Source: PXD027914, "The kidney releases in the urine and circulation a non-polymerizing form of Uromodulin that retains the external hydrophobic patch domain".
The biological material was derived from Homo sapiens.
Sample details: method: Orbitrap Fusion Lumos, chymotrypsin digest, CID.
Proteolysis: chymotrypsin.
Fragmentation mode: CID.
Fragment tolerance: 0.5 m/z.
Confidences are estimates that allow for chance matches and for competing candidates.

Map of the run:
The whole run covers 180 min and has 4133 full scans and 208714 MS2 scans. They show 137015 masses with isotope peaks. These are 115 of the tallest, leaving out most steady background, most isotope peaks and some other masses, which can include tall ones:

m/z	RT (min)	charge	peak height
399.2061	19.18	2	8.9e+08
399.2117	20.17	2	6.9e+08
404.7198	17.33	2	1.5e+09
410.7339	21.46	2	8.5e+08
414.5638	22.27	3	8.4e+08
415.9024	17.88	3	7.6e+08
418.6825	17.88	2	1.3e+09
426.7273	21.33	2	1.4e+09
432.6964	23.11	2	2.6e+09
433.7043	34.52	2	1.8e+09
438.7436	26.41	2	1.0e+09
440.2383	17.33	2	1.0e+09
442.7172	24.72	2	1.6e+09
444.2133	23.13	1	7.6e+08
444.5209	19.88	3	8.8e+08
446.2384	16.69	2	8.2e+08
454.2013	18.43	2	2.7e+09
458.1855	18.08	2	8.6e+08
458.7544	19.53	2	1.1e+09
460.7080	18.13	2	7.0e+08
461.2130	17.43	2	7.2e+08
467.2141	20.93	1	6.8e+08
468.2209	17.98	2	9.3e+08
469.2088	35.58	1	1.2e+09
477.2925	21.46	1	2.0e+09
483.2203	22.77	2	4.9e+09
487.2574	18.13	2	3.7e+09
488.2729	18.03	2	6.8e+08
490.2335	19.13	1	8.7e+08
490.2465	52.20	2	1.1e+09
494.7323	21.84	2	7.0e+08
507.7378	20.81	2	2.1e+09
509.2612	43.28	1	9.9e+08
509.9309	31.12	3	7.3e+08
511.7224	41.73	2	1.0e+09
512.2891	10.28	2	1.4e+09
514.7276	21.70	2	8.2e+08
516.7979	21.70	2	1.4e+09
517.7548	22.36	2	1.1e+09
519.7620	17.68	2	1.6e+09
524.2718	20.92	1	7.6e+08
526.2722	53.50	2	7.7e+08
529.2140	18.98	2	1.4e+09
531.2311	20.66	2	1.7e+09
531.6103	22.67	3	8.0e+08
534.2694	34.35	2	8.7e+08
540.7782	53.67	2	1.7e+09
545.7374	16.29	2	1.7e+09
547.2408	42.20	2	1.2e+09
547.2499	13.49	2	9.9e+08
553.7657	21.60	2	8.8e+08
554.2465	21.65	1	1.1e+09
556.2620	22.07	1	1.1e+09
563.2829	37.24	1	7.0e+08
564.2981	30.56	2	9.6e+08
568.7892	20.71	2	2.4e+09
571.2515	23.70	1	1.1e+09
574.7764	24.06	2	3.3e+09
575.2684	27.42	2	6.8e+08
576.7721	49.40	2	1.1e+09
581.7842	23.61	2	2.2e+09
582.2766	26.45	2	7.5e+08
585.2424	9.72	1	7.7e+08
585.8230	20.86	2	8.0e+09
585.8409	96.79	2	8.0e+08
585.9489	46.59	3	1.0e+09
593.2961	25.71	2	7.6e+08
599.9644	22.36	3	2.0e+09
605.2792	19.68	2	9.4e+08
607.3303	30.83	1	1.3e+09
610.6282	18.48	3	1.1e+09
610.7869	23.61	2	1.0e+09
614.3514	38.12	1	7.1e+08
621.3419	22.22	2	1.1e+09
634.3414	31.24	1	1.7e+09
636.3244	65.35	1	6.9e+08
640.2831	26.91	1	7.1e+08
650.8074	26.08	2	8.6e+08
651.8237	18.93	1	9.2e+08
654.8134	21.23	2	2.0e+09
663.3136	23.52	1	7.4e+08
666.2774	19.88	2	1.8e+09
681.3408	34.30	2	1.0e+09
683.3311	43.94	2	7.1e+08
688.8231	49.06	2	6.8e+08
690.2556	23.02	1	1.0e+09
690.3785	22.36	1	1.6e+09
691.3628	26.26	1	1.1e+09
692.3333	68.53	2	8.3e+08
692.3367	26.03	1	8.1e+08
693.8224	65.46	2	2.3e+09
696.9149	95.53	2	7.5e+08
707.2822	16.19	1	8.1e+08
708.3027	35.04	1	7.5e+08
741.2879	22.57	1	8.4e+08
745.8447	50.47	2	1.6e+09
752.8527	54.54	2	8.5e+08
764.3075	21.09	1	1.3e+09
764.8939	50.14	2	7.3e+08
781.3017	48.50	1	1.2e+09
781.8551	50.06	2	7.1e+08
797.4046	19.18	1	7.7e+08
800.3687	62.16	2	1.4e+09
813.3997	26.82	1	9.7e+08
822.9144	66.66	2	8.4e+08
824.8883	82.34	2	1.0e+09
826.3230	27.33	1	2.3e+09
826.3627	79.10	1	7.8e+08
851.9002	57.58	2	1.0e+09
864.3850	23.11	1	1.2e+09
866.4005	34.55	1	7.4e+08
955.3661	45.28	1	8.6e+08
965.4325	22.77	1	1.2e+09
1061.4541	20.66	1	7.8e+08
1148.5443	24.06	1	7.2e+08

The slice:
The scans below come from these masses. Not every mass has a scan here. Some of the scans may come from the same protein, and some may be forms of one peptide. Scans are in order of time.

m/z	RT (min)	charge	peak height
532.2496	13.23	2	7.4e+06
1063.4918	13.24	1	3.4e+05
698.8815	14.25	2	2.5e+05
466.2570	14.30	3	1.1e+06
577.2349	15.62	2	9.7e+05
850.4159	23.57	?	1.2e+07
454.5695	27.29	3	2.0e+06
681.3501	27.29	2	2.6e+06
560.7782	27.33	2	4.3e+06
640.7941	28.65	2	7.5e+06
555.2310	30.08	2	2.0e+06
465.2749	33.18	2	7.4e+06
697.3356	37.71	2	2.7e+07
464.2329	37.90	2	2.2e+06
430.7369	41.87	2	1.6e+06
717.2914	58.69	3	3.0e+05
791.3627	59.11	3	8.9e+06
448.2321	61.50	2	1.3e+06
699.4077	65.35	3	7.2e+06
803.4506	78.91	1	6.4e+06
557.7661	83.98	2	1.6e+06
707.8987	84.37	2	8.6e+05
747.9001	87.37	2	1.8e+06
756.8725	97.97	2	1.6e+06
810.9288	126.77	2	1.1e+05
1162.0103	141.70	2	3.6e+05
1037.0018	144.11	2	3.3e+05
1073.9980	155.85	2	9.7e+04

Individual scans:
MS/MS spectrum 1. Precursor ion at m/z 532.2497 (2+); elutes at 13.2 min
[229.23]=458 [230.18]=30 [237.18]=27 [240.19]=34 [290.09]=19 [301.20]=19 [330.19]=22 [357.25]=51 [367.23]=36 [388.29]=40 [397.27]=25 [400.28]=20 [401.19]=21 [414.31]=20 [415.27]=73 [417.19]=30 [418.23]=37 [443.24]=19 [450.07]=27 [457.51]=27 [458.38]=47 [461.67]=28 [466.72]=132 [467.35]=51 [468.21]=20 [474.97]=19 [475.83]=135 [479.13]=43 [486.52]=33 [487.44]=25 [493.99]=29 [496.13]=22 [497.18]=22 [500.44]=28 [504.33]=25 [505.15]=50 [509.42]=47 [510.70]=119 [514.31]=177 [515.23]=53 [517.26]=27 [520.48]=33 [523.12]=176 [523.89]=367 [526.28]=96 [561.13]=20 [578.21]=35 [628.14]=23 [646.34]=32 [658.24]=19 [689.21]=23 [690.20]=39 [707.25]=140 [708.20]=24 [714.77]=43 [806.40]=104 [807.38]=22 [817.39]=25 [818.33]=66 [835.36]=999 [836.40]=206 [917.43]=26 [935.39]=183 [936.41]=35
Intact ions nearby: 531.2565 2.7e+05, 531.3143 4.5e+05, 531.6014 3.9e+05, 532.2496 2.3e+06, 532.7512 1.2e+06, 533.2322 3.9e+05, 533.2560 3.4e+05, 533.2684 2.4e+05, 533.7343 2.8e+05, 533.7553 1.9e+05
Fragment assignments: y_2+ 229.23, b_2-H2O+ 240.19, y_3+ 357.25, b_3-NH3+ 401.19, b_3+ 418.23, b_7++ 466.72, precursor-H2O++ 523.12, b_4+ 578.21, y_5+ 646.34, b_5-H2O+ 689.21, b_5-NH3+ 690.20, b_5+ 707.25, b_5+ isotope 708.20, y_6+ 806.40, b_6-H2O+ 817.39, b_6-NH3+ 818.33, b_6+ 835.36, b_6+ isotope 836.40, y_7-H2O+ 917.43, y_7+ 935.39, y_7+ isotope 936.41
Putative IDs:
1. KEC(+57.02)C(+57.02)EKPL (0.99)
From: Albumin (ALB, P02768)

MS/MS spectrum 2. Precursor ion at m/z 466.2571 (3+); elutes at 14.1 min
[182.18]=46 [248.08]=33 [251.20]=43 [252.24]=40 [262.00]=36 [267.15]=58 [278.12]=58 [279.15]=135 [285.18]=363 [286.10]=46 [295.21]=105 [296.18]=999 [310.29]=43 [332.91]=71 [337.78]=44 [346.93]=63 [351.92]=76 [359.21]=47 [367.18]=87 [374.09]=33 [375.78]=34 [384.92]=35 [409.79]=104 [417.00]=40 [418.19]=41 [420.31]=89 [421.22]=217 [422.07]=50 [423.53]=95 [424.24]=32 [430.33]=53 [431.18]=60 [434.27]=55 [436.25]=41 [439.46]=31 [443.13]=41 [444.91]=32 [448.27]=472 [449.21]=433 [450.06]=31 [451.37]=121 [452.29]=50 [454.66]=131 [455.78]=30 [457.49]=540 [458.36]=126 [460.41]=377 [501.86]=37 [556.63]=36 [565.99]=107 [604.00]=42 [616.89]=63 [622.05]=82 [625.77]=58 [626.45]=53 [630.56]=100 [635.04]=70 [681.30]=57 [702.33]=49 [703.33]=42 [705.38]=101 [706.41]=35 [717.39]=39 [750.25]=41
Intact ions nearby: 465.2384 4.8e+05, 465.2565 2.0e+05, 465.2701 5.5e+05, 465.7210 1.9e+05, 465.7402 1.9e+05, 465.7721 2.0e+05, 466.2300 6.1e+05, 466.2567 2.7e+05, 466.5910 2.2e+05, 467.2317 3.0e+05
Fragment assignments: y_2+ 248.08, b_2+ 267.15, a_3+ 367.18, y_8++ 451.37, precursor-H2O+++ 460.41, y_10++ 565.99, y_11++ 630.56, y_6+ 705.38, y_6+ isotope 706.41
Putative IDs:
1. HEKTPVSDRVTK (0.99)
From: Albumin (ALB, P02768)

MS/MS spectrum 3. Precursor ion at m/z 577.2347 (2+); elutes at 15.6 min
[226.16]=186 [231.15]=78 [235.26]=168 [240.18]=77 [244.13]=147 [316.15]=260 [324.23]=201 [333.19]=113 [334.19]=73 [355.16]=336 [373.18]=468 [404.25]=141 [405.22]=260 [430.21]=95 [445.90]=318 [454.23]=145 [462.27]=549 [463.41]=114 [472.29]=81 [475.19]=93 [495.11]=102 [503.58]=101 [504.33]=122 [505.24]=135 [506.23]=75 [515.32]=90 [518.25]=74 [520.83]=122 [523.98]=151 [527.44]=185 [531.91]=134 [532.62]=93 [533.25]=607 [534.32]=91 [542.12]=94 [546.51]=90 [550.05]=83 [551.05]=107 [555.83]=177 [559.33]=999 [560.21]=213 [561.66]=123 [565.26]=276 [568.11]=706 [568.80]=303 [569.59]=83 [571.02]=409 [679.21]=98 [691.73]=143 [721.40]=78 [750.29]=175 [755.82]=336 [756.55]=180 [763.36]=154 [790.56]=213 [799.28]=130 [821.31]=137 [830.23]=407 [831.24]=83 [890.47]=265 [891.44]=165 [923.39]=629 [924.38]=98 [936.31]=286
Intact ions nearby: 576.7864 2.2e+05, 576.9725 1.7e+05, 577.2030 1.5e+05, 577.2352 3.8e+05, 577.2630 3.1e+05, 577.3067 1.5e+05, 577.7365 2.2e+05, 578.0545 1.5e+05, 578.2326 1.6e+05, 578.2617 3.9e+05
Fragment assignments: b_2+ 231.15, y_3-NH3+ 316.15, y_3+ 333.19, b_3-H2O+ 373.18, y_4+ 404.25, y_8++ 462.27, y_5+ 475.19, b_4+ 551.05, precursor-H2O++ 568.11, b_5+ 679.21, b_6+ 750.29, y_7+ 763.36, b_7+ 821.31, y_8+ 923.39, y_8+ isotope 924.38, b_8+ 936.31
Putative IDs:
1. TEC(+57.02)C(+57.02)QAADKA (0.99)
From: Albumin (ALB, P02768)

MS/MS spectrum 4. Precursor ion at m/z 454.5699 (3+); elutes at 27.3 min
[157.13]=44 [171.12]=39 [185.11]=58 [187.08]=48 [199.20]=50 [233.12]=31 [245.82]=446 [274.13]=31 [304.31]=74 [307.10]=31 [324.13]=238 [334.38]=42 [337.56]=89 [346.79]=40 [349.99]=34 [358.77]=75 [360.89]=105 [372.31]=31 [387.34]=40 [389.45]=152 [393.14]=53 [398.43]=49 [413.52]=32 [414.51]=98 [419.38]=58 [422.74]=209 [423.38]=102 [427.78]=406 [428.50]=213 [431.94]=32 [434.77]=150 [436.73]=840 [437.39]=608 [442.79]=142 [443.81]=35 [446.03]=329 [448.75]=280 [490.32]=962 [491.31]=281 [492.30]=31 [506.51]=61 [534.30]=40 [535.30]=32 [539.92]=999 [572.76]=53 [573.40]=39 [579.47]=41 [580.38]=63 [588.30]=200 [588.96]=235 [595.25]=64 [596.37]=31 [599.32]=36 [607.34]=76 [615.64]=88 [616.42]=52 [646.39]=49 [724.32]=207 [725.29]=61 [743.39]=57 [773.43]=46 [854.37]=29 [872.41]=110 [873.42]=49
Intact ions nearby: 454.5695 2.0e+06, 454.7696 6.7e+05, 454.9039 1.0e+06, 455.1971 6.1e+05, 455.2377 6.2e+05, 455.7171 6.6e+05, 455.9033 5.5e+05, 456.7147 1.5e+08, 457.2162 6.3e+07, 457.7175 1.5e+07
Fragment assignments: b_2+ 187.08, b_3+ 324.13, y_3+ 389.45, b_8++ 436.73, b_4+ 437.39, precursor-H2O+++ 448.75, y_4+ 490.32, y_4+ isotope 491.31, y_10++ 588.30, b_6+ 595.25, b_6+ isotope 596.37, b_11++ 615.64, b_8+ 872.41, b_8+ isotope 873.42
Putative IDs:
1. VSHLASYNTWAL (0.90)

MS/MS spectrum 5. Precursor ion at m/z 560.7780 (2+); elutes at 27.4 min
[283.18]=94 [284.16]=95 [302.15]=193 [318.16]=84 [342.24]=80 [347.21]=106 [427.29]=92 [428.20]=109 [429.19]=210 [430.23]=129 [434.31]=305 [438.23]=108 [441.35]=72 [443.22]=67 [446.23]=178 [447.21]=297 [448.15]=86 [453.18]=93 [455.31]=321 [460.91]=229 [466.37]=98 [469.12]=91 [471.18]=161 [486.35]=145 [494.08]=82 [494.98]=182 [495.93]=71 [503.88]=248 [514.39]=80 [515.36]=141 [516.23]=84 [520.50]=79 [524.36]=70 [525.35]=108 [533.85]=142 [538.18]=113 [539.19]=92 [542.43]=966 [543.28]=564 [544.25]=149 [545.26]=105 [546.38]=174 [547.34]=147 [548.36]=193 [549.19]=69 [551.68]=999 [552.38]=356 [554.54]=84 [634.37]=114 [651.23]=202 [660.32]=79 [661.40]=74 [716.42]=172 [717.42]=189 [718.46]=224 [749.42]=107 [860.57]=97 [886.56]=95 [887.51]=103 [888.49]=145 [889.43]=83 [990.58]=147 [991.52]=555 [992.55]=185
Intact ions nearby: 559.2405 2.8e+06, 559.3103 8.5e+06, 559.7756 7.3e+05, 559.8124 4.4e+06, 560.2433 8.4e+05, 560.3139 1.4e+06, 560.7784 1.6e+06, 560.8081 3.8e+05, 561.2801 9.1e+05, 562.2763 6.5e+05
Fragment assignments: y_3+ 347.21, y_4+ 434.31, b_4-H2O+ 469.12, precursor-H2O++ 551.68, y_6+ 634.37, y_7+ 749.42, y_9+ 991.52, y_9+ isotope 992.55
Putative IDs:
1. ENQDSISSKL (0.99)
From: Albumin (ALB, P02768)

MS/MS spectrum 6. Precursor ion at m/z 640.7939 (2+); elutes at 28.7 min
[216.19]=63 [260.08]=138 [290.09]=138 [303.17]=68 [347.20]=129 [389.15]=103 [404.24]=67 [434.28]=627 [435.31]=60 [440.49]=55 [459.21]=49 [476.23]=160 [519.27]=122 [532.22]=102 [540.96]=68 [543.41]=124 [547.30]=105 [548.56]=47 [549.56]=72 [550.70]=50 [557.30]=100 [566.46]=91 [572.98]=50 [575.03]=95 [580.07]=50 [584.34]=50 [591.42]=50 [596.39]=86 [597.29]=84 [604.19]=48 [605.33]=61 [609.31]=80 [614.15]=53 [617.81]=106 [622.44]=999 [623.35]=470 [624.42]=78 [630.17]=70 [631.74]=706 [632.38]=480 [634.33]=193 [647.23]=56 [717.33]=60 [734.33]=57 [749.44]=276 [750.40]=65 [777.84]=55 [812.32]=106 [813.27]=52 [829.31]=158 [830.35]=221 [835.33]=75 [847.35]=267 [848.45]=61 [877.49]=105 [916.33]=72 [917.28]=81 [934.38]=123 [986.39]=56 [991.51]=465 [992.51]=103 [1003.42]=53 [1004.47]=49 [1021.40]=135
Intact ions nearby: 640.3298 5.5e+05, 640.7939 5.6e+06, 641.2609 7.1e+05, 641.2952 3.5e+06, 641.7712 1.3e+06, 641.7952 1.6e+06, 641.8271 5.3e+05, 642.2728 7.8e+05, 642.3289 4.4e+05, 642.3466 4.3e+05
Relative to scan 5, this peptide measures about 160.03 Da heavier. The peaks in common include that scan's y_3+, y_4+, y_6+, y_7+ and y_9+.
Fragment assignments: y_2+ 260.08, b_2+ 290.09, y_3+ 347.20, b_3+ 404.24, y_4+ 434.28, y_4+ isotope 435.31, b_4+ 532.22, y_5+ 547.30, b_5-NH3+ 630.17, precursor-H2O++ 631.74, y_6+ 634.33, b_5+ 647.23, b_6-NH3+ 717.33, b_6+ 734.33, y_7+ 749.44, y_7+ isotope 750.40, b_7-H2O+ 829.31, b_7-NH3+ 830.35, b_7+ 847.35, b_7+ isotope 848.45, y_8+ 877.49, b_8-H2O+ 916.33, b_8-NH3+ 917.28, b_8+ 934.38, y_9+ 991.51, y_9+ isotope 992.51, b_9-H2O+ 1003.42, b_9+ 1021.40
Putative IDs:
1. C(+57.02)ENQDSISSKL (0.99)
From: Albumin (ALB, P02768)

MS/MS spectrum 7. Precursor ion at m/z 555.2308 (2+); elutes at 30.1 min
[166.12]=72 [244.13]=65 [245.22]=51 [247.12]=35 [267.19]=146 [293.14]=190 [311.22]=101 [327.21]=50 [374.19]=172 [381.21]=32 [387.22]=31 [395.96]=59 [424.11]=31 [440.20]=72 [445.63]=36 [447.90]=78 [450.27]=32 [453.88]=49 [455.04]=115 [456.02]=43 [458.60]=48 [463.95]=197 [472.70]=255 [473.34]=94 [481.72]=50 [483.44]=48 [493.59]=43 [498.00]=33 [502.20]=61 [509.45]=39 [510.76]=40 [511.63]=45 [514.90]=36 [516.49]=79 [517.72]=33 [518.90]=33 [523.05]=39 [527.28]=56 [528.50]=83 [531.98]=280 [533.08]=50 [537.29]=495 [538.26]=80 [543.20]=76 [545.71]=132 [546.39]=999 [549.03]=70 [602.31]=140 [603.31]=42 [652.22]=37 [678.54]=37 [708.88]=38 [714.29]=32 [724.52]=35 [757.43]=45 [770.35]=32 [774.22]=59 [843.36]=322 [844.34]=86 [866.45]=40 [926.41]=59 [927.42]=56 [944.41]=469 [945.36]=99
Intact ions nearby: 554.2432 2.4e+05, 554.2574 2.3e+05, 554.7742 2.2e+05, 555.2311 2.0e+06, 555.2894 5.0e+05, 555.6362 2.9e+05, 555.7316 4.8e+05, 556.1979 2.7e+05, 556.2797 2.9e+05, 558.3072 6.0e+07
Fragment assignments: y_1+ 166.12, y_2+ 267.19, b_5++ 293.14, b_8++ 472.70, precursor-H2O++ 546.39, b_6+ 714.29, b_7+ 843.36, b_7+ isotope 844.34, b_8-H2O+ 926.41, b_8+ 944.41, b_8+ isotope 945.36
Putative IDs:
1. AFHDNEETF (0.98)
From: Albumin (ALB, P02768)

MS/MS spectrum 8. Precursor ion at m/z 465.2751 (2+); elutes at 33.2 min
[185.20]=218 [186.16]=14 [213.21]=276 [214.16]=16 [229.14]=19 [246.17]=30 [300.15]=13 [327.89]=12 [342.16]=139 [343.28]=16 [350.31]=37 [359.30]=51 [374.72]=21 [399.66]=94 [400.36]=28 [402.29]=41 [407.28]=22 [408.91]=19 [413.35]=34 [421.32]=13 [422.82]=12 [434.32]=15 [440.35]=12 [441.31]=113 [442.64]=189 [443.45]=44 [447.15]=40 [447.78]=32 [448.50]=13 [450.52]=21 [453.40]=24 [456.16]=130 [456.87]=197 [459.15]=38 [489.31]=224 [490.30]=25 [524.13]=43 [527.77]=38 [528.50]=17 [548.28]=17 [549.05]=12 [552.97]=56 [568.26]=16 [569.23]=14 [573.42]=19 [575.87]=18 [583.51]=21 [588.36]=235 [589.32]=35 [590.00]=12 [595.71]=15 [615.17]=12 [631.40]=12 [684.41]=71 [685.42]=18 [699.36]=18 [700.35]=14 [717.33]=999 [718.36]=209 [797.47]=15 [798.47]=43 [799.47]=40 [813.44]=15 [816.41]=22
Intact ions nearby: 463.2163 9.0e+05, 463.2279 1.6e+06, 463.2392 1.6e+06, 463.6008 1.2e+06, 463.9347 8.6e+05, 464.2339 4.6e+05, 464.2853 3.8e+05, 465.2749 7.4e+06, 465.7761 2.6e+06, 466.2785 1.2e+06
Fragment assignments: a_2+ 185.20, b_2+ 213.21, y_2+ 246.17, b_3+ 342.16, y_6++ 359.30, b_7++ or y_7-H2O++ 399.66, y_3+ 402.29, a_4+ 413.35, b_4+ 441.31, precursor-H2O++ 456.16, y_4+ 489.31, y_4+ isotope 490.30, y_5+ 588.36, y_5+ isotope 589.32, b_6+ 684.41, b_6+ isotope 685.42, y_6+ 717.33, y_6+ isotope 718.36, y_7+ 816.41
Putative IDs:
1. LVEVSRNL (0.99)
From: Albumin (ALB, P02768)

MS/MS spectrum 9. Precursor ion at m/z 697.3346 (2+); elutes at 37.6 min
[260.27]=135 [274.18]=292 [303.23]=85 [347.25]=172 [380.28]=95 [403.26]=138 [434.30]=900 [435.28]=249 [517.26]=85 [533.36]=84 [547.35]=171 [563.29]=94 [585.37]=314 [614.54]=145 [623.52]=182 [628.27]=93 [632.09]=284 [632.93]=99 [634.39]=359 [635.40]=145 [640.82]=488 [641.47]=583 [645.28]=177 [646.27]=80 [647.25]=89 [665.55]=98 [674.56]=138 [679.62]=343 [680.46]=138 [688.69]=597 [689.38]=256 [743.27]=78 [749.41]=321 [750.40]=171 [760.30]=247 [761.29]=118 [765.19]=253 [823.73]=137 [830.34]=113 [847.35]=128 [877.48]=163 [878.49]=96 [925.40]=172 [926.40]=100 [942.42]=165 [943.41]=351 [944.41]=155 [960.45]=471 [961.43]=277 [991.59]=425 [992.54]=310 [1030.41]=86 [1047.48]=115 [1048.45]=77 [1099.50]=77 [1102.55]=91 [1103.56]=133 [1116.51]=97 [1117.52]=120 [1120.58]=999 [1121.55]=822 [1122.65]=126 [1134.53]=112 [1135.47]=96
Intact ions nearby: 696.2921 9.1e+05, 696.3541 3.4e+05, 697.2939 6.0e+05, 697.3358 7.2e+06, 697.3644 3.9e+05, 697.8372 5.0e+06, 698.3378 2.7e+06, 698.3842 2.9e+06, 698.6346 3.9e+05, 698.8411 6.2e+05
Compared with scan 6, this peptide measures about 113.08 Da heavier. Recurring here: that scan's y_2+, y_3+, y_4+, y_5+, y_6+, y_7+, y_8+ and y_9+. Shifted by that mass: scan 6's b_2+ to 403.26 (b_3+ here), b_3+ to 517.26 (b_4+ here), b_4+ to 645.28 (b_5+ here), b_5+ to 760.30 (b_6+ here), b_6+ to 847.35 (b_7+ here).
Fragment assignments: y_2+ 260.27, b_2+ 274.18, y_3+ 347.25, b_3+ 403.26, y_4+ 434.30, y_4+ isotope 435.28, b_4+ 517.26, y_5+ 547.35, b_5-NH3+ 628.27, y_6+ 634.39, y_6+ isotope 635.40, y_11++ 640.82, b_5+ 645.28, b_5+ isotope 646.27, precursor-H2O++ 688.69, b_6-NH3+ 743.27, y_7+ 749.41, y_7+ isotope 750.40, b_6+ 760.30, b_6+ isotope 761.29, b_7-NH3+ 830.34, b_7+ 847.35, y_8+ 877.48, y_8+ isotope 878.49, b_8-H2O+ 942.42, b_8-NH3+ 943.41, b_8-NH3+ isotope 944.41, b_8+ 960.45, b_8+ isotope 961.43, y_9+ 991.59, y_9+ isotope 992.54, b_9-NH3+ 1030.41, b_9+ 1047.48, b_9+ isotope 1048.45, y_10-H2O+ 1102.55, y_10-NH3+ 1103.56, b_10-H2O+ 1116.51, b_10-NH3+ 1117.52, y_10+ 1120.58, y_10+ isotope 1121.55, b_10+ 1134.53, b_10+ isotope 1135.47
Putative IDs:
1. IC(+57.02)ENQDSISSKL (0.99)
From: Albumin (ALB, P02768)

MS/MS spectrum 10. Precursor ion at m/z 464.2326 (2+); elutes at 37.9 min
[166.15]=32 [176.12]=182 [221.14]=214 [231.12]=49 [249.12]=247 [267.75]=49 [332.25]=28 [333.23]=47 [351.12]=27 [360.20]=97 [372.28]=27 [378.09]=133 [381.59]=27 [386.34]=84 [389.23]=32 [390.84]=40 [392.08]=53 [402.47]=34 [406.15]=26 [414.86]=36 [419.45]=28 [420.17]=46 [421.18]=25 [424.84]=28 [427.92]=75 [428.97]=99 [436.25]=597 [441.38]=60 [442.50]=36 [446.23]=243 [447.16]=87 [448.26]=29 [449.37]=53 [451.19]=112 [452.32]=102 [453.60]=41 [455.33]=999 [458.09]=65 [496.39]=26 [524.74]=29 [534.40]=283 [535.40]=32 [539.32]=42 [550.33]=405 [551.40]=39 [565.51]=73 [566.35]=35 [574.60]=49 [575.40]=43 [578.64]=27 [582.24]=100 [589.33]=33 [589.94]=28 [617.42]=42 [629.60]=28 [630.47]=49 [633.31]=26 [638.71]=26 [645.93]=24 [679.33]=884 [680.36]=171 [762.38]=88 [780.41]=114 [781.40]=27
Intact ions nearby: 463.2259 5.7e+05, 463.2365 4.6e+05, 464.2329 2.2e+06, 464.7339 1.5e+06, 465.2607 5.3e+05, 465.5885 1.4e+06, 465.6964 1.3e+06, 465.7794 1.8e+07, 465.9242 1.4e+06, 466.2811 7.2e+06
Fragment assignments: y_1+ 166.15, a_2+ 221.14, b_2-H2O+ 231.12, b_2+ 249.12, b_3-H2O+ 360.20, b_3+ 378.09, y_3+ 451.19, precursor-H2O++ 455.33, y_4+ 550.33, y_4+ isotope 551.40, b_5+ 633.31, y_5+ 679.33, y_5+ isotope 680.36, b_6+ 762.38, y_6+ 780.41, y_6+ isotope 781.40
Putative IDs:
1. FTEVREF (0.99)
From: Deoxyribonuclease-1 (DNASE1, P24855)

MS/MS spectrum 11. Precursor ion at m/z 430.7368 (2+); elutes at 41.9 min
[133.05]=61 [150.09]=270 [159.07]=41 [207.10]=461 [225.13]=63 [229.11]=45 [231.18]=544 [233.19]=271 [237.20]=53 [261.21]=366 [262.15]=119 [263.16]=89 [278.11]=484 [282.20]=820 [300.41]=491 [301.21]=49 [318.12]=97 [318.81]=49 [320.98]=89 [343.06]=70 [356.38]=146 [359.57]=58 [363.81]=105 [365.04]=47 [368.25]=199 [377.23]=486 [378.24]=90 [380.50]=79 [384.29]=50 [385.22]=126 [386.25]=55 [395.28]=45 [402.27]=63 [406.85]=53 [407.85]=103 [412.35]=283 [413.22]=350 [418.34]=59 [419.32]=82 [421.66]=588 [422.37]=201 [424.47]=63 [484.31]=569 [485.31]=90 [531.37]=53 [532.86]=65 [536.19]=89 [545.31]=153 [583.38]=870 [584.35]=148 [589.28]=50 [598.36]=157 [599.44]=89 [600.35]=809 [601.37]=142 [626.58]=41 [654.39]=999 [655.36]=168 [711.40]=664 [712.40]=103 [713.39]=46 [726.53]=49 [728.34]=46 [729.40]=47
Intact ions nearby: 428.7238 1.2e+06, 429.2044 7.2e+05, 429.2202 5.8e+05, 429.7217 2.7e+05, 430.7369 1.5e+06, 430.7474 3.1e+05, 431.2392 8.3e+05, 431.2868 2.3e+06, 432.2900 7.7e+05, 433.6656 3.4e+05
Fragment assignments: y_1-NH3+ 133.05, y_1+ 150.09, y_2+ 207.10, y_3+ 278.11, b_7++ 356.38, b_3-NH3+ 368.25, y_4+ 377.23, y_4+ isotope 378.24, b_3+ 385.22, precursor-H2O++ 421.66, b_4+ 484.31, b_4+ isotope 485.31, b_5+ 583.38, b_5+ isotope 584.35, y_6+ 589.28, b_6+ 654.39, b_6+ isotope 655.36, b_7+ 711.40, b_7+ isotope 712.40, y_7-NH3+ 728.34
Putative IDs:
1. DRIVVAGM (0.99)
From: Deoxyribonuclease-1 (DNASE1, P24855)

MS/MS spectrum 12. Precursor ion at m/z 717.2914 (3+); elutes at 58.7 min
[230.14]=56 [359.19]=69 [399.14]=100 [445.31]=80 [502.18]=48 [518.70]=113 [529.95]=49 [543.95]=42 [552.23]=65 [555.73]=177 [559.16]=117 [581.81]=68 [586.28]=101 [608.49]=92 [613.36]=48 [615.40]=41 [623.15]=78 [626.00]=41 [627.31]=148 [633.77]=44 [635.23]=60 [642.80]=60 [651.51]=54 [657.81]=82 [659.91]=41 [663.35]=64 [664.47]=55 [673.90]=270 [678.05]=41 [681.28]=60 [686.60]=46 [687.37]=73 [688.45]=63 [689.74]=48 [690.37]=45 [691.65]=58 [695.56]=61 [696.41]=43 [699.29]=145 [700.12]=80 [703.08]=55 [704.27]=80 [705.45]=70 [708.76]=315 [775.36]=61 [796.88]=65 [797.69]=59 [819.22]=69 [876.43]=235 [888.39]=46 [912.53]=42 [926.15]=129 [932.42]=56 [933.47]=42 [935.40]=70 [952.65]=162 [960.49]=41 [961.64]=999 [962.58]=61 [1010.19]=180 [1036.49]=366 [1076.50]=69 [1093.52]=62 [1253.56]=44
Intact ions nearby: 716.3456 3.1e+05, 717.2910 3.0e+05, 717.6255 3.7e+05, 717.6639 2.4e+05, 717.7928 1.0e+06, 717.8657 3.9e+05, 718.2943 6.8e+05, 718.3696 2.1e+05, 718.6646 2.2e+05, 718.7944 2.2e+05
Fragment assignments: b_9++ 543.95, b_10++ 608.49, b_17+++ 673.90, y_6-NH3+ 687.37, y_6+ 704.27, y_7+ 775.36, y_8+ 935.40, b_16++ 952.65, y_16++ 960.49, b_17++ 1010.19
Putative IDs:
1. TEC(+57.02)C(+57.02)HGDLLEC(+57.02)ADDRADL (0.90)
From: Albumin (ALB, P02768)

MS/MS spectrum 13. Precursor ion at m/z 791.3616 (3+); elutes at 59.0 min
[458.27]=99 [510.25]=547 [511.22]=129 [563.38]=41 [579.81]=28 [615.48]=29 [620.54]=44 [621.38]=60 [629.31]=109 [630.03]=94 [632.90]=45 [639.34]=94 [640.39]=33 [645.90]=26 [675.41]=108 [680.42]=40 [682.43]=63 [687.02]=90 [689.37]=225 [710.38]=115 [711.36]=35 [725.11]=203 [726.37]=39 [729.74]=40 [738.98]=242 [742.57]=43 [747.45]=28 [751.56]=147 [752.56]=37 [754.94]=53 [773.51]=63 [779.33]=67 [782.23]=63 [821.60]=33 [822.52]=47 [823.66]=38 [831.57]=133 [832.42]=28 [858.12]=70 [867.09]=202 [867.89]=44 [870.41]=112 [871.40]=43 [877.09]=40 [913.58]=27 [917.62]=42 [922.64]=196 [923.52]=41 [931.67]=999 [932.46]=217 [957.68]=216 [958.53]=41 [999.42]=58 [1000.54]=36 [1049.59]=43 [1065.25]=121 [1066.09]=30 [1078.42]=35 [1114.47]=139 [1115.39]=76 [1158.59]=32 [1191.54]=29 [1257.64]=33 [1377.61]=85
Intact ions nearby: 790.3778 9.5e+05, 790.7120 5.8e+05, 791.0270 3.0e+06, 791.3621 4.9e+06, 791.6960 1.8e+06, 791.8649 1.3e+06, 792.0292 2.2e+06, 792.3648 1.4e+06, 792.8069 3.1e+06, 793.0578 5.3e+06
Fragment assignments: none
Putative IDs: unknown

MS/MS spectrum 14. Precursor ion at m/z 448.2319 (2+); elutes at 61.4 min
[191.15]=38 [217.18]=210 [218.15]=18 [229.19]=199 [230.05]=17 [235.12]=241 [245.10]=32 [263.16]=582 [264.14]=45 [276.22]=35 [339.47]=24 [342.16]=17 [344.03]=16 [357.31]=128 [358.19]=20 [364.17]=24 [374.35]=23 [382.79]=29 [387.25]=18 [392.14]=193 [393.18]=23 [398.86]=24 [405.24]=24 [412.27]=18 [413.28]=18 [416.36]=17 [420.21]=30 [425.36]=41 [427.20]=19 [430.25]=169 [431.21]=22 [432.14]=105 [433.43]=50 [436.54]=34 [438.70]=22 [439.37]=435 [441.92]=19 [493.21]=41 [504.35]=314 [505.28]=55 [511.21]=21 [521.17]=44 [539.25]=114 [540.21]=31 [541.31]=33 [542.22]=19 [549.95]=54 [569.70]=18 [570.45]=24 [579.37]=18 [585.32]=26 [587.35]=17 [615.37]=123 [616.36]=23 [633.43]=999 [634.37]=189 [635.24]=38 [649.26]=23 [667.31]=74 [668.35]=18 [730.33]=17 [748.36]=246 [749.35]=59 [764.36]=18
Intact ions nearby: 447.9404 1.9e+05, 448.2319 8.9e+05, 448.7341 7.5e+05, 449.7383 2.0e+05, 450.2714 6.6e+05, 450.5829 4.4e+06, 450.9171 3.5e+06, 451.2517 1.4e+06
Fragment assignments: y_2+ 229.19, a_2+ 235.12, b_2-H2O+ 245.10, b_2+ 263.16, y_3+ 357.31, y_3+ isotope 358.19, a_3+ 364.17, b_3+ 392.14, b_3+ isotope 393.18, precursor-H2O++ 439.37, y_4+ 504.35, y_4+ isotope 505.28, a_4+ 511.21, b_4-H2O+ 521.17, b_4+ 539.25, b_4+ isotope 540.21, y_5-H2O+ 615.37, y_5+ 633.43, y_5+ isotope 634.37, b_5-H2O+ 649.26, b_5+ 667.31, b_5+ isotope 668.35, y_6+ 748.36, y_6+ isotope 749.35, b_6+ 764.36
Putative IDs:
1. FDEFKPL (0.99)
From: Albumin (ALB, P02768)

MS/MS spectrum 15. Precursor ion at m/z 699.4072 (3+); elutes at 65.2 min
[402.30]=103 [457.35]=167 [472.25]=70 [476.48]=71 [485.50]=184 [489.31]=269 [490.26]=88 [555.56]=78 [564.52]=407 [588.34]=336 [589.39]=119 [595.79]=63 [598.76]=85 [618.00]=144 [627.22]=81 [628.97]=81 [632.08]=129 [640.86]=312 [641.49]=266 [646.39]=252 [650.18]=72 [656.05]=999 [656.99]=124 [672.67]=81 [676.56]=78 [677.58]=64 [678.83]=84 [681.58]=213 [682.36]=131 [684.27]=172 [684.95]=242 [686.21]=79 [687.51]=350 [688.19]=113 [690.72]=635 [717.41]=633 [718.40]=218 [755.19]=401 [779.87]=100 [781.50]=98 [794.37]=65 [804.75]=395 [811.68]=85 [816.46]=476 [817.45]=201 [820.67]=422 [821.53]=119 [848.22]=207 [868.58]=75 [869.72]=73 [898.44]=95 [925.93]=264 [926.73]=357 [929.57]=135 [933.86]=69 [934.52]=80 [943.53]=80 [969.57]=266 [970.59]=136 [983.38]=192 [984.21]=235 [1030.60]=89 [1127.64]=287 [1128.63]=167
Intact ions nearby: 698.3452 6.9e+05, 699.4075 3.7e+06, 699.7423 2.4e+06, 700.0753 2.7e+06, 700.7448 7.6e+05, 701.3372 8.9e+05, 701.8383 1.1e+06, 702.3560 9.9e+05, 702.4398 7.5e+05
Compared with scan 8, this peptide measures about 1166.66 Da heavier. Shared peaks include scan 8's y_3+, y_4+, y_5+, y_6+ and y_7+.
Fragment assignments: y_3+ 402.30, b_4+ 457.35, y_4-NH3+ 472.25, b_9-H2O++ 476.48, b_9++ 485.50, y_4+ 489.31, y_4+ isotope 490.26, y_10-H2O++ 555.56, y_10++ 564.52, y_5+ 588.34, y_5+ isotope 589.39, b_12++ 640.86, b_18+++ 656.05, b_13-H2O++ 681.58, b_13++ 690.72, y_6+ 717.41, y_6+ isotope 718.40, b_14++ 755.19, b_7+ 781.50, b_15++ 804.75, y_7+ 816.46, y_7+ isotope 817.45, y_15++ 820.67, b_16++ 848.22, b_8+ 868.58, y_8+ 929.57, y_17++ 934.52, b_9+ 969.57, b_9+ isotope 970.59, b_18++ 983.38, y_9+ 1030.60, y_10+ 1127.64, y_10+ isotope 1128.63
Putative IDs:
1. TKKVPQVSTPTLVEVSRNL (0.99)
From: Albumin (ALB, P02768)

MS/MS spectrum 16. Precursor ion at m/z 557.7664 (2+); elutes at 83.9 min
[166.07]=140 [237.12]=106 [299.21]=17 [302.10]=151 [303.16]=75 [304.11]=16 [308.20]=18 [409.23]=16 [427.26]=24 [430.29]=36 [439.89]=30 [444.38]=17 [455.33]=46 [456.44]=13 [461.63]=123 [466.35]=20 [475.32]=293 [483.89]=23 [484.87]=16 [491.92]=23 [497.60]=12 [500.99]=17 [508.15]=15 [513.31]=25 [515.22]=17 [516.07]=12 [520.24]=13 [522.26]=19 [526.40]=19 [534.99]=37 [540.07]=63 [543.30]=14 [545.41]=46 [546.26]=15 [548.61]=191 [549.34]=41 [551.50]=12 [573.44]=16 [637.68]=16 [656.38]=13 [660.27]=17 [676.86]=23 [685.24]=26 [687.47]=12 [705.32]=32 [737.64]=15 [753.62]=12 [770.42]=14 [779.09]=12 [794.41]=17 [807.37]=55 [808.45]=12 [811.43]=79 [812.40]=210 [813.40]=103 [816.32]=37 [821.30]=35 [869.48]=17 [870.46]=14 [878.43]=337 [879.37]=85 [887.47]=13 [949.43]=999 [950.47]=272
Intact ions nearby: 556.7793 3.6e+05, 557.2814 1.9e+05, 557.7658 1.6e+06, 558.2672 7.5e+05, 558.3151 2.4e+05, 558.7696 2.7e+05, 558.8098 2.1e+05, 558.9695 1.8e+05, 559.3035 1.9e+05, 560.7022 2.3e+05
Fragment assignments: y_1+ 166.07, y_2+ 237.12, b_4+ 430.29, y_4+ 455.33, y_4+ isotope 456.44, b_9++ 475.32, b_5+ 545.41, b_5+ isotope 546.26, precursor-H2O++ 548.61, y_6+ 685.24, b_7+ 807.37, b_7+ isotope 808.45, y_7+ 816.32, b_8+ 878.43, b_8+ isotope 879.37, b_9+ 949.43, b_9+ isotope 950.47
Putative IDs:
1. KAVMDDFAAF (0.99)
From: Albumin (ALB, P02768)

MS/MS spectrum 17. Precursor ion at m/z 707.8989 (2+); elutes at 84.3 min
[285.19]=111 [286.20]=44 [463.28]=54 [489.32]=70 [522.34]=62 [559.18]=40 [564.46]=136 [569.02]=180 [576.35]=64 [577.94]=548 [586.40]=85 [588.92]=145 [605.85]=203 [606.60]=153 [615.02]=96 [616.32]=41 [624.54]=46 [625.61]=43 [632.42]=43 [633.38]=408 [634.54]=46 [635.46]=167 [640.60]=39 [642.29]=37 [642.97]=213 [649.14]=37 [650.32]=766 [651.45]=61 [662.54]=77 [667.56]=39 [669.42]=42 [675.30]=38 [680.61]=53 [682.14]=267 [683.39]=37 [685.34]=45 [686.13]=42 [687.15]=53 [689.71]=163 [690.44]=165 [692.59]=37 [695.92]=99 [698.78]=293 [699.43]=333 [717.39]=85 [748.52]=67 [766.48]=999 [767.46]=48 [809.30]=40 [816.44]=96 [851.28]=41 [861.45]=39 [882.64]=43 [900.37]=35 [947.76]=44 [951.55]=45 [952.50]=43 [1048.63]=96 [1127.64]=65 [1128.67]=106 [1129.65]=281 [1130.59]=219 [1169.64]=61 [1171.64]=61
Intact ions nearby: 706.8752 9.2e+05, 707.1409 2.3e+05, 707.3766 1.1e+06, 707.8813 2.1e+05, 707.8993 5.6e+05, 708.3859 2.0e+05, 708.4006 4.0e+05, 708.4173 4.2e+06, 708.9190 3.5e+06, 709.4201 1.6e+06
Compared with scan 8, the neutral mass is about 485.25 Da heavier. Shared peaks include that scan's y_4+, y_6+ and y_7+. Moved by the same mass: scan 8's b_6+ to 1169.64 (b_11+ here).
Fragment assignments: y_4+ 489.32, y_10++ 564.46, y_11-H2O++ 605.85, y_11++ 615.02, b_12-H2O++ 633.38, precursor-H2O++ 698.78, y_6+ 717.39, b_8-H2O+ 809.30, y_7+ 816.44, y_10+ 1127.64, b_11+ 1169.64
Putative IDs:
1. VSTPTLVEVSRNL (0.99)
From: Albumin (ALB, P02768)

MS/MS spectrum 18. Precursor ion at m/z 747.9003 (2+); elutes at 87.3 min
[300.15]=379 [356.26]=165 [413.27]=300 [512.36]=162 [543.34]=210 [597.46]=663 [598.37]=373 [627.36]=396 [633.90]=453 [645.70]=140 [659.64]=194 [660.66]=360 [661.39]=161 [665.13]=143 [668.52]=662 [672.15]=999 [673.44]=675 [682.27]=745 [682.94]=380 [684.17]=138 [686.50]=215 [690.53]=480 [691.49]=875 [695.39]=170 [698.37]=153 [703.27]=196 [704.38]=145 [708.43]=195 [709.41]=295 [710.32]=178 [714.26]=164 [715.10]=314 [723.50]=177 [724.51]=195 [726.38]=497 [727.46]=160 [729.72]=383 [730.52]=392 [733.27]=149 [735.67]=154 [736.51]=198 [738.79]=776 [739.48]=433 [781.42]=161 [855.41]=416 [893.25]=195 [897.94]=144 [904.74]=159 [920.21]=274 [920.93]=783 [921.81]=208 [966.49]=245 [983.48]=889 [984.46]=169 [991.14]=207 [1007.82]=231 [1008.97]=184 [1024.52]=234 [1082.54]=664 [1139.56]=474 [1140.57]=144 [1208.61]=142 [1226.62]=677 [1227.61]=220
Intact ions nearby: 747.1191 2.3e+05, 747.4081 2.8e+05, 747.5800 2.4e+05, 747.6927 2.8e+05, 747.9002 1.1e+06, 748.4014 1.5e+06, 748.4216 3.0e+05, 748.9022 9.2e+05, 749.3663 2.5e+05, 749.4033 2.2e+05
Fragment assignments: b_3+ 300.15, y_3+ 356.26, b_4+ 413.27, b_5+ 512.36, y_5+ 627.36, y_11++ 633.90, y_12++ 690.53, y_6+ 726.38, y_6+ isotope 727.46, precursor-H2O++ 738.79, y_7+ 855.41, y_8-NH3+ 966.49, y_8+ 983.48, y_8+ isotope 984.46, b_9+ 1024.52, y_9+ 1082.54, b_10+ 1139.56, b_10+ isotope 1140.57, b_11-H2O+ 1208.61, b_11+ 1226.62, b_11+ isotope 1227.61
Putative IDs:
1. DIALVQEVRDSHL (0.99)
From: Deoxyribonuclease-1 (DNASE1, P24855)

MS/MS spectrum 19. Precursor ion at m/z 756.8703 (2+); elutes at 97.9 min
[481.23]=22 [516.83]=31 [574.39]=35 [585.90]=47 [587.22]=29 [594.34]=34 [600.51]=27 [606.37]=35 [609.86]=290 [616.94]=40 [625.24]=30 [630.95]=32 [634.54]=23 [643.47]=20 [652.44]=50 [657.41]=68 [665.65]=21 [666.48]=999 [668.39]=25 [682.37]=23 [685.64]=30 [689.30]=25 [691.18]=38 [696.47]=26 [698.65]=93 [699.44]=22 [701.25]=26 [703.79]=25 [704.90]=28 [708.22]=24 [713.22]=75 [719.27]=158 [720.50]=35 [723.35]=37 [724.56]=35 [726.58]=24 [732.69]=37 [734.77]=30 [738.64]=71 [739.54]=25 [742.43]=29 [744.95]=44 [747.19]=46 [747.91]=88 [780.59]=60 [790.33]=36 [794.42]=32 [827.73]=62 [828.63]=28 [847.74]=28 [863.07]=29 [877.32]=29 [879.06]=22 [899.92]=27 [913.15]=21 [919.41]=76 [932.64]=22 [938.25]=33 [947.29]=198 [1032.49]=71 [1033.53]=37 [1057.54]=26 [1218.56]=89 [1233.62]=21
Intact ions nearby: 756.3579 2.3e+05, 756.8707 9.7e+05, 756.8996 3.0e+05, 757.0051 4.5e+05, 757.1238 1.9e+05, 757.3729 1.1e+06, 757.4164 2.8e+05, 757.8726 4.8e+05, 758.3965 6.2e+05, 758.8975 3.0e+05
Fragment assignments: y_4+ 481.23, y_5+ 594.34, b_13++ 609.86, b_14++ 666.48, b_8-H2O+ 701.25, b_8+ 719.27, y_6+ 723.35, precursor-H2O++ 747.91, b_9+ 790.33, y_7+ 794.42, b_10+ 919.41, b_11+ 1032.49, b_11+ isotope 1033.53, b_13+ 1218.56, y_12+ 1233.62
Putative IDs:
1. HAAPGDAVAEIDALY (0.99)
From: Deoxyribonuclease-1 (DNASE1, P24855)

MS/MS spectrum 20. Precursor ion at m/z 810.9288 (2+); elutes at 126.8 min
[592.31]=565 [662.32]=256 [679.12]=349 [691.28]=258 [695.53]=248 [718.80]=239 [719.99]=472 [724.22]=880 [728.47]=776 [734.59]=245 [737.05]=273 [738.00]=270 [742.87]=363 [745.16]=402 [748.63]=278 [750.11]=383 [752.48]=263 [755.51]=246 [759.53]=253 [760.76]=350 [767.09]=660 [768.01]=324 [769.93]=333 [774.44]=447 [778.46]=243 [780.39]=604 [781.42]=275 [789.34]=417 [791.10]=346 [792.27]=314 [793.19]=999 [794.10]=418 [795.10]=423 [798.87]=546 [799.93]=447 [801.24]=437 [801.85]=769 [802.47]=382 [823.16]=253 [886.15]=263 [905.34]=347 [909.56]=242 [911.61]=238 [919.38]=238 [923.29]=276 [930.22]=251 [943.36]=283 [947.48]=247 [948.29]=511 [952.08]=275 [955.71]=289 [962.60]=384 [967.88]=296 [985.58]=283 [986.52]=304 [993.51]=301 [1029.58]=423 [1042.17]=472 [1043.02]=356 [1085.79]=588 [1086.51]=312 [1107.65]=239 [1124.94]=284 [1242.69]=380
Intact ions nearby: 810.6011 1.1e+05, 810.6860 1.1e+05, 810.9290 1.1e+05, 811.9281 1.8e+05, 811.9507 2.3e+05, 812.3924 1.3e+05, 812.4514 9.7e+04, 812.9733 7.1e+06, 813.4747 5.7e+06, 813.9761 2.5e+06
Fragment assignments: y_6+ 592.31, y_7+ 691.28, precursor-H2O++ 801.85, y_9+ 947.48, b_9+ 1029.58, b_10+ 1086.51, b_12+ 1242.69
Putative IDs:
1. AFNDLLQQVGGVGRF (0.85)
From: Solute carrier family 22 member 6 (SLC22A6, Q4U2R8)

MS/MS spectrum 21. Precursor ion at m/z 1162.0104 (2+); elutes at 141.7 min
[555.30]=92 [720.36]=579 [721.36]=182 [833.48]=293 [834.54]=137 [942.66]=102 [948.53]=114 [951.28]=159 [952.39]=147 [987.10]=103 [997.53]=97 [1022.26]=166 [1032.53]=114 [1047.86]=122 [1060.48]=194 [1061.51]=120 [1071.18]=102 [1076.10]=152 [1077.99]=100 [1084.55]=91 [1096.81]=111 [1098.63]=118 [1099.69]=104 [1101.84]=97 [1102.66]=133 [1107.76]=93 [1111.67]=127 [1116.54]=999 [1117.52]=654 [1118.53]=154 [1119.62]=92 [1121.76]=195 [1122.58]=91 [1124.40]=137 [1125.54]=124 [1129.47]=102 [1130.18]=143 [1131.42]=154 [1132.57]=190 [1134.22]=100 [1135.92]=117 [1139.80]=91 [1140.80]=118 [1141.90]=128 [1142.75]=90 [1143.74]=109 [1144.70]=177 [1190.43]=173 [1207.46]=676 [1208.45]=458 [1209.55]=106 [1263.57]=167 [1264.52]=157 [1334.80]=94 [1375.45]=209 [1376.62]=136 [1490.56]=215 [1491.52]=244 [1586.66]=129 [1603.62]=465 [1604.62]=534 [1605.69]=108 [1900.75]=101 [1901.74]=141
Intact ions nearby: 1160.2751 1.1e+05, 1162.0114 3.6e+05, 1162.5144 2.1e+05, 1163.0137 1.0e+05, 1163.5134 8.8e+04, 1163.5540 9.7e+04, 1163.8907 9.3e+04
Fragment assignments: b_5-H2O+ 555.30, y_7+ 720.36, y_7+ isotope 721.36, y_8+ 833.48, y_8+ isotope 834.54, y_9+ 948.53, b_9+ 1060.48, b_9+ isotope 1061.51, y_11+ 1116.54, y_11+ isotope 1117.52, b_10-NH3+ 1190.43, b_10+ 1207.46, b_10+ isotope 1208.45, y_12+ 1263.57, y_12+ isotope 1264.52, b_12+ 1375.45, b_12+ isotope 1376.62, b_13+ 1490.56, b_13+ isotope 1491.52, b_14-NH3+ 1586.66, b_14+ 1603.62, y_15-NH3+ 1604.62, y_15-NH3+ isotope 1605.69, b_17+ 1900.75, b_17+ isotope 1901.74
Putative IDs:
1. C(+57.02)IAEVENDEM(+15.99)PADLPSLAADF (0.90)
From: Albumin (ALB, P02768)

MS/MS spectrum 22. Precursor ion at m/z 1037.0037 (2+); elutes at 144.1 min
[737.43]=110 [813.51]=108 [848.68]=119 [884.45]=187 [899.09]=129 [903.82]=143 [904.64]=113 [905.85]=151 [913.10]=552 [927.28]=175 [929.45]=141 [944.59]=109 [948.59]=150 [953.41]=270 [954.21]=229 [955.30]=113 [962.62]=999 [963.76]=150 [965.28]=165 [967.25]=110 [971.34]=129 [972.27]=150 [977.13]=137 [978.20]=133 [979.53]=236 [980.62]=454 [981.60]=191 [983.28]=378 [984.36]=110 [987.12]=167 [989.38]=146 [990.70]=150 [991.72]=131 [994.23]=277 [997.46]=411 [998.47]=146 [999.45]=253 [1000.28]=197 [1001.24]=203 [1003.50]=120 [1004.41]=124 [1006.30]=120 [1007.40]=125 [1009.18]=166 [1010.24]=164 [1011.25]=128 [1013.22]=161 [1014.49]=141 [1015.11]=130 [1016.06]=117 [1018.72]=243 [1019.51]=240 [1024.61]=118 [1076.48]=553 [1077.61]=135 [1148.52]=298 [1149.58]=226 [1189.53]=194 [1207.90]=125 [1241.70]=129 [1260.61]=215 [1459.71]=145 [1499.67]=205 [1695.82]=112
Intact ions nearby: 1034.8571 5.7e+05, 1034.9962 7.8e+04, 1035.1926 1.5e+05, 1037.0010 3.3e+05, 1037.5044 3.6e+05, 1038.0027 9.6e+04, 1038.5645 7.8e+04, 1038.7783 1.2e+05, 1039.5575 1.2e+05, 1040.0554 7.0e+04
Fragment assignments: y_6+ 737.43, b_8+ 813.51, b_9+ 884.45, b_17++ 913.10, b_18++ 962.62, b_10-H2O+ 979.53, y_8+ 989.38, b_10+ 997.46, b_10+ isotope 998.47, y_9+ 1076.48, y_9+ isotope 1077.61, y_10+ 1189.53, y_11+ 1260.61, y_13+ 1459.71, b_14+ 1499.67, b_16+ 1695.82
Putative IDs:
1. GLSDQLAQAISDHYPVEVM (0.99)
From: Deoxyribonuclease-1 (DNASE1, P24855)

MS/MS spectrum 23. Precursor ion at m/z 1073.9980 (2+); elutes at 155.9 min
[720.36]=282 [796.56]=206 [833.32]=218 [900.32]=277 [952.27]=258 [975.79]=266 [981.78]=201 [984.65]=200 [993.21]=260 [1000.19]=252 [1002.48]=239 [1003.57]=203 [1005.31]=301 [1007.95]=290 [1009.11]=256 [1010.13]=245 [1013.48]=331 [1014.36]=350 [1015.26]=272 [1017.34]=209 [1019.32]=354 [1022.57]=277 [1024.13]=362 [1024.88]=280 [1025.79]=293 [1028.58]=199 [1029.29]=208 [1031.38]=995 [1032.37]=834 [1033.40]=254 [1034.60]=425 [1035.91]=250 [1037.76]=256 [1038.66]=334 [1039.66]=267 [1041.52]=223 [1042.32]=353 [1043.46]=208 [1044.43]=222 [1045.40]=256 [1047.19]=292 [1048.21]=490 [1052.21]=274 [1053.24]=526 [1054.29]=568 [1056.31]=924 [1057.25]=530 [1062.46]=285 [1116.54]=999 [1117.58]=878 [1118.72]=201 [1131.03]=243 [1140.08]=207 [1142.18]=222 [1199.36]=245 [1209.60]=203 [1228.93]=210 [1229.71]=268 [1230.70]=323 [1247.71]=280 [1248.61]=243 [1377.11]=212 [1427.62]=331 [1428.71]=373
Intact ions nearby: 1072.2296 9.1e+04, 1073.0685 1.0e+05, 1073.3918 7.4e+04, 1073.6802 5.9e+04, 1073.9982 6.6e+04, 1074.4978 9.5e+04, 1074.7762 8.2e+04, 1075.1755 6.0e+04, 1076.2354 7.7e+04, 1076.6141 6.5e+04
Compared with scan 21, the neutral mass is about 176.02 Da lighter. Recurring here: that scan's y_7+, y_8+ and y_11+. Shifted by that mass: scan 21's b_10+ to 1031.38 (b_9+ here), b_14+ to 1427.62 (b_13+ here).
Fragment assignments: y_7+ 720.36, y_8+ 833.32, b_8+ 900.32, b_9-H2O+ 1013.48, b_9-NH3+ 1014.36, b_9-NH3+ isotope 1015.26, y_10+ 1019.32, b_9+ 1031.38, y_11+ 1116.54, y_11+ isotope 1117.58, y_12+ 1247.71, y_12+ isotope 1248.61, b_13+ 1427.62
Putative IDs:
1. IAEVENDEMPADLPSLAADF (0.90)
From: Albumin (ALB, P02768)

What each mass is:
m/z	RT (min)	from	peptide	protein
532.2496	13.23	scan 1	KEC(+57.02)C(+57.02)EKPL	ALB
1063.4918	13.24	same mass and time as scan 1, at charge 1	KEC(+57.02)C(+57.02)EKPL	ALB
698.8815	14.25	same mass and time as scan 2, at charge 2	HEKTPVSDRVTK	ALB
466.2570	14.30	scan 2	HEKTPVSDRVTK	ALB
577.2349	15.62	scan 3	TEC(+57.02)C(+57.02)QAADKA	ALB
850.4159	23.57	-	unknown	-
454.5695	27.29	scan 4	VSHLASYNTWAL	-
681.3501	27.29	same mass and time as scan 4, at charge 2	VSHLASYNTWAL	-
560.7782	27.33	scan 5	ENQDSISSKL	ALB
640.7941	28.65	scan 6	C(+57.02)ENQDSISSKL	ALB
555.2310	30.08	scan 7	AFHDNEETF	ALB
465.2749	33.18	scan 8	LVEVSRNL	ALB
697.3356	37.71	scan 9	IC(+57.02)ENQDSISSKL	ALB
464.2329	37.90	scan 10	FTEVREF	DNASE1
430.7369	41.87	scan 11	DRIVVAGM	DNASE1
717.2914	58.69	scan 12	TEC(+57.02)C(+57.02)HGDLLEC(+57.02)ADDRADL	ALB
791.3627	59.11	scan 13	unknown	-
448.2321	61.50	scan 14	FDEFKPL	ALB
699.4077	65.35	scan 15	TKKVPQVSTPTLVEVSRNL	ALB
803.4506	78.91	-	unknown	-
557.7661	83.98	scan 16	KAVMDDFAAF	ALB
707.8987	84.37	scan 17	VSTPTLVEVSRNL	ALB
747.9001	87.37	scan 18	DIALVQEVRDSHL	DNASE1
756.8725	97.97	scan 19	HAAPGDAVAEIDALY	DNASE1
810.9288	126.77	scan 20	AFNDLLQQVGGVGRF	SLC22A6
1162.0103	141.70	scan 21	C(+57.02)IAEVENDEM(+15.99)PADLPSLAADF	ALB
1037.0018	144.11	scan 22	GLSDQLAQAISDHYPVEVM	DNASE1
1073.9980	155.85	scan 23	IAEVENDEMPADLPSLAADF	ALB

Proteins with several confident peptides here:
- Scans 1, 2, 3, 5, 6, 7, 8, 9, 12, 14, 15, 16, 17, 21 and 23: 15 peptides of Albumin (ALB, P02768). These scans cover residues 150-158, 190-199, 267-284, 288-307, 313-333, 398-404, 436-454, 488-499 and 569-578 of its 609 residues.
- Scans 10, 11, 18, 19 and 22: 5 peptides of Deoxyribonuclease-1 (DNASE1, P24855). These scans cover residues 55-67, 144-150, 156-170, 234-241 and 262-280 of its 282 residues.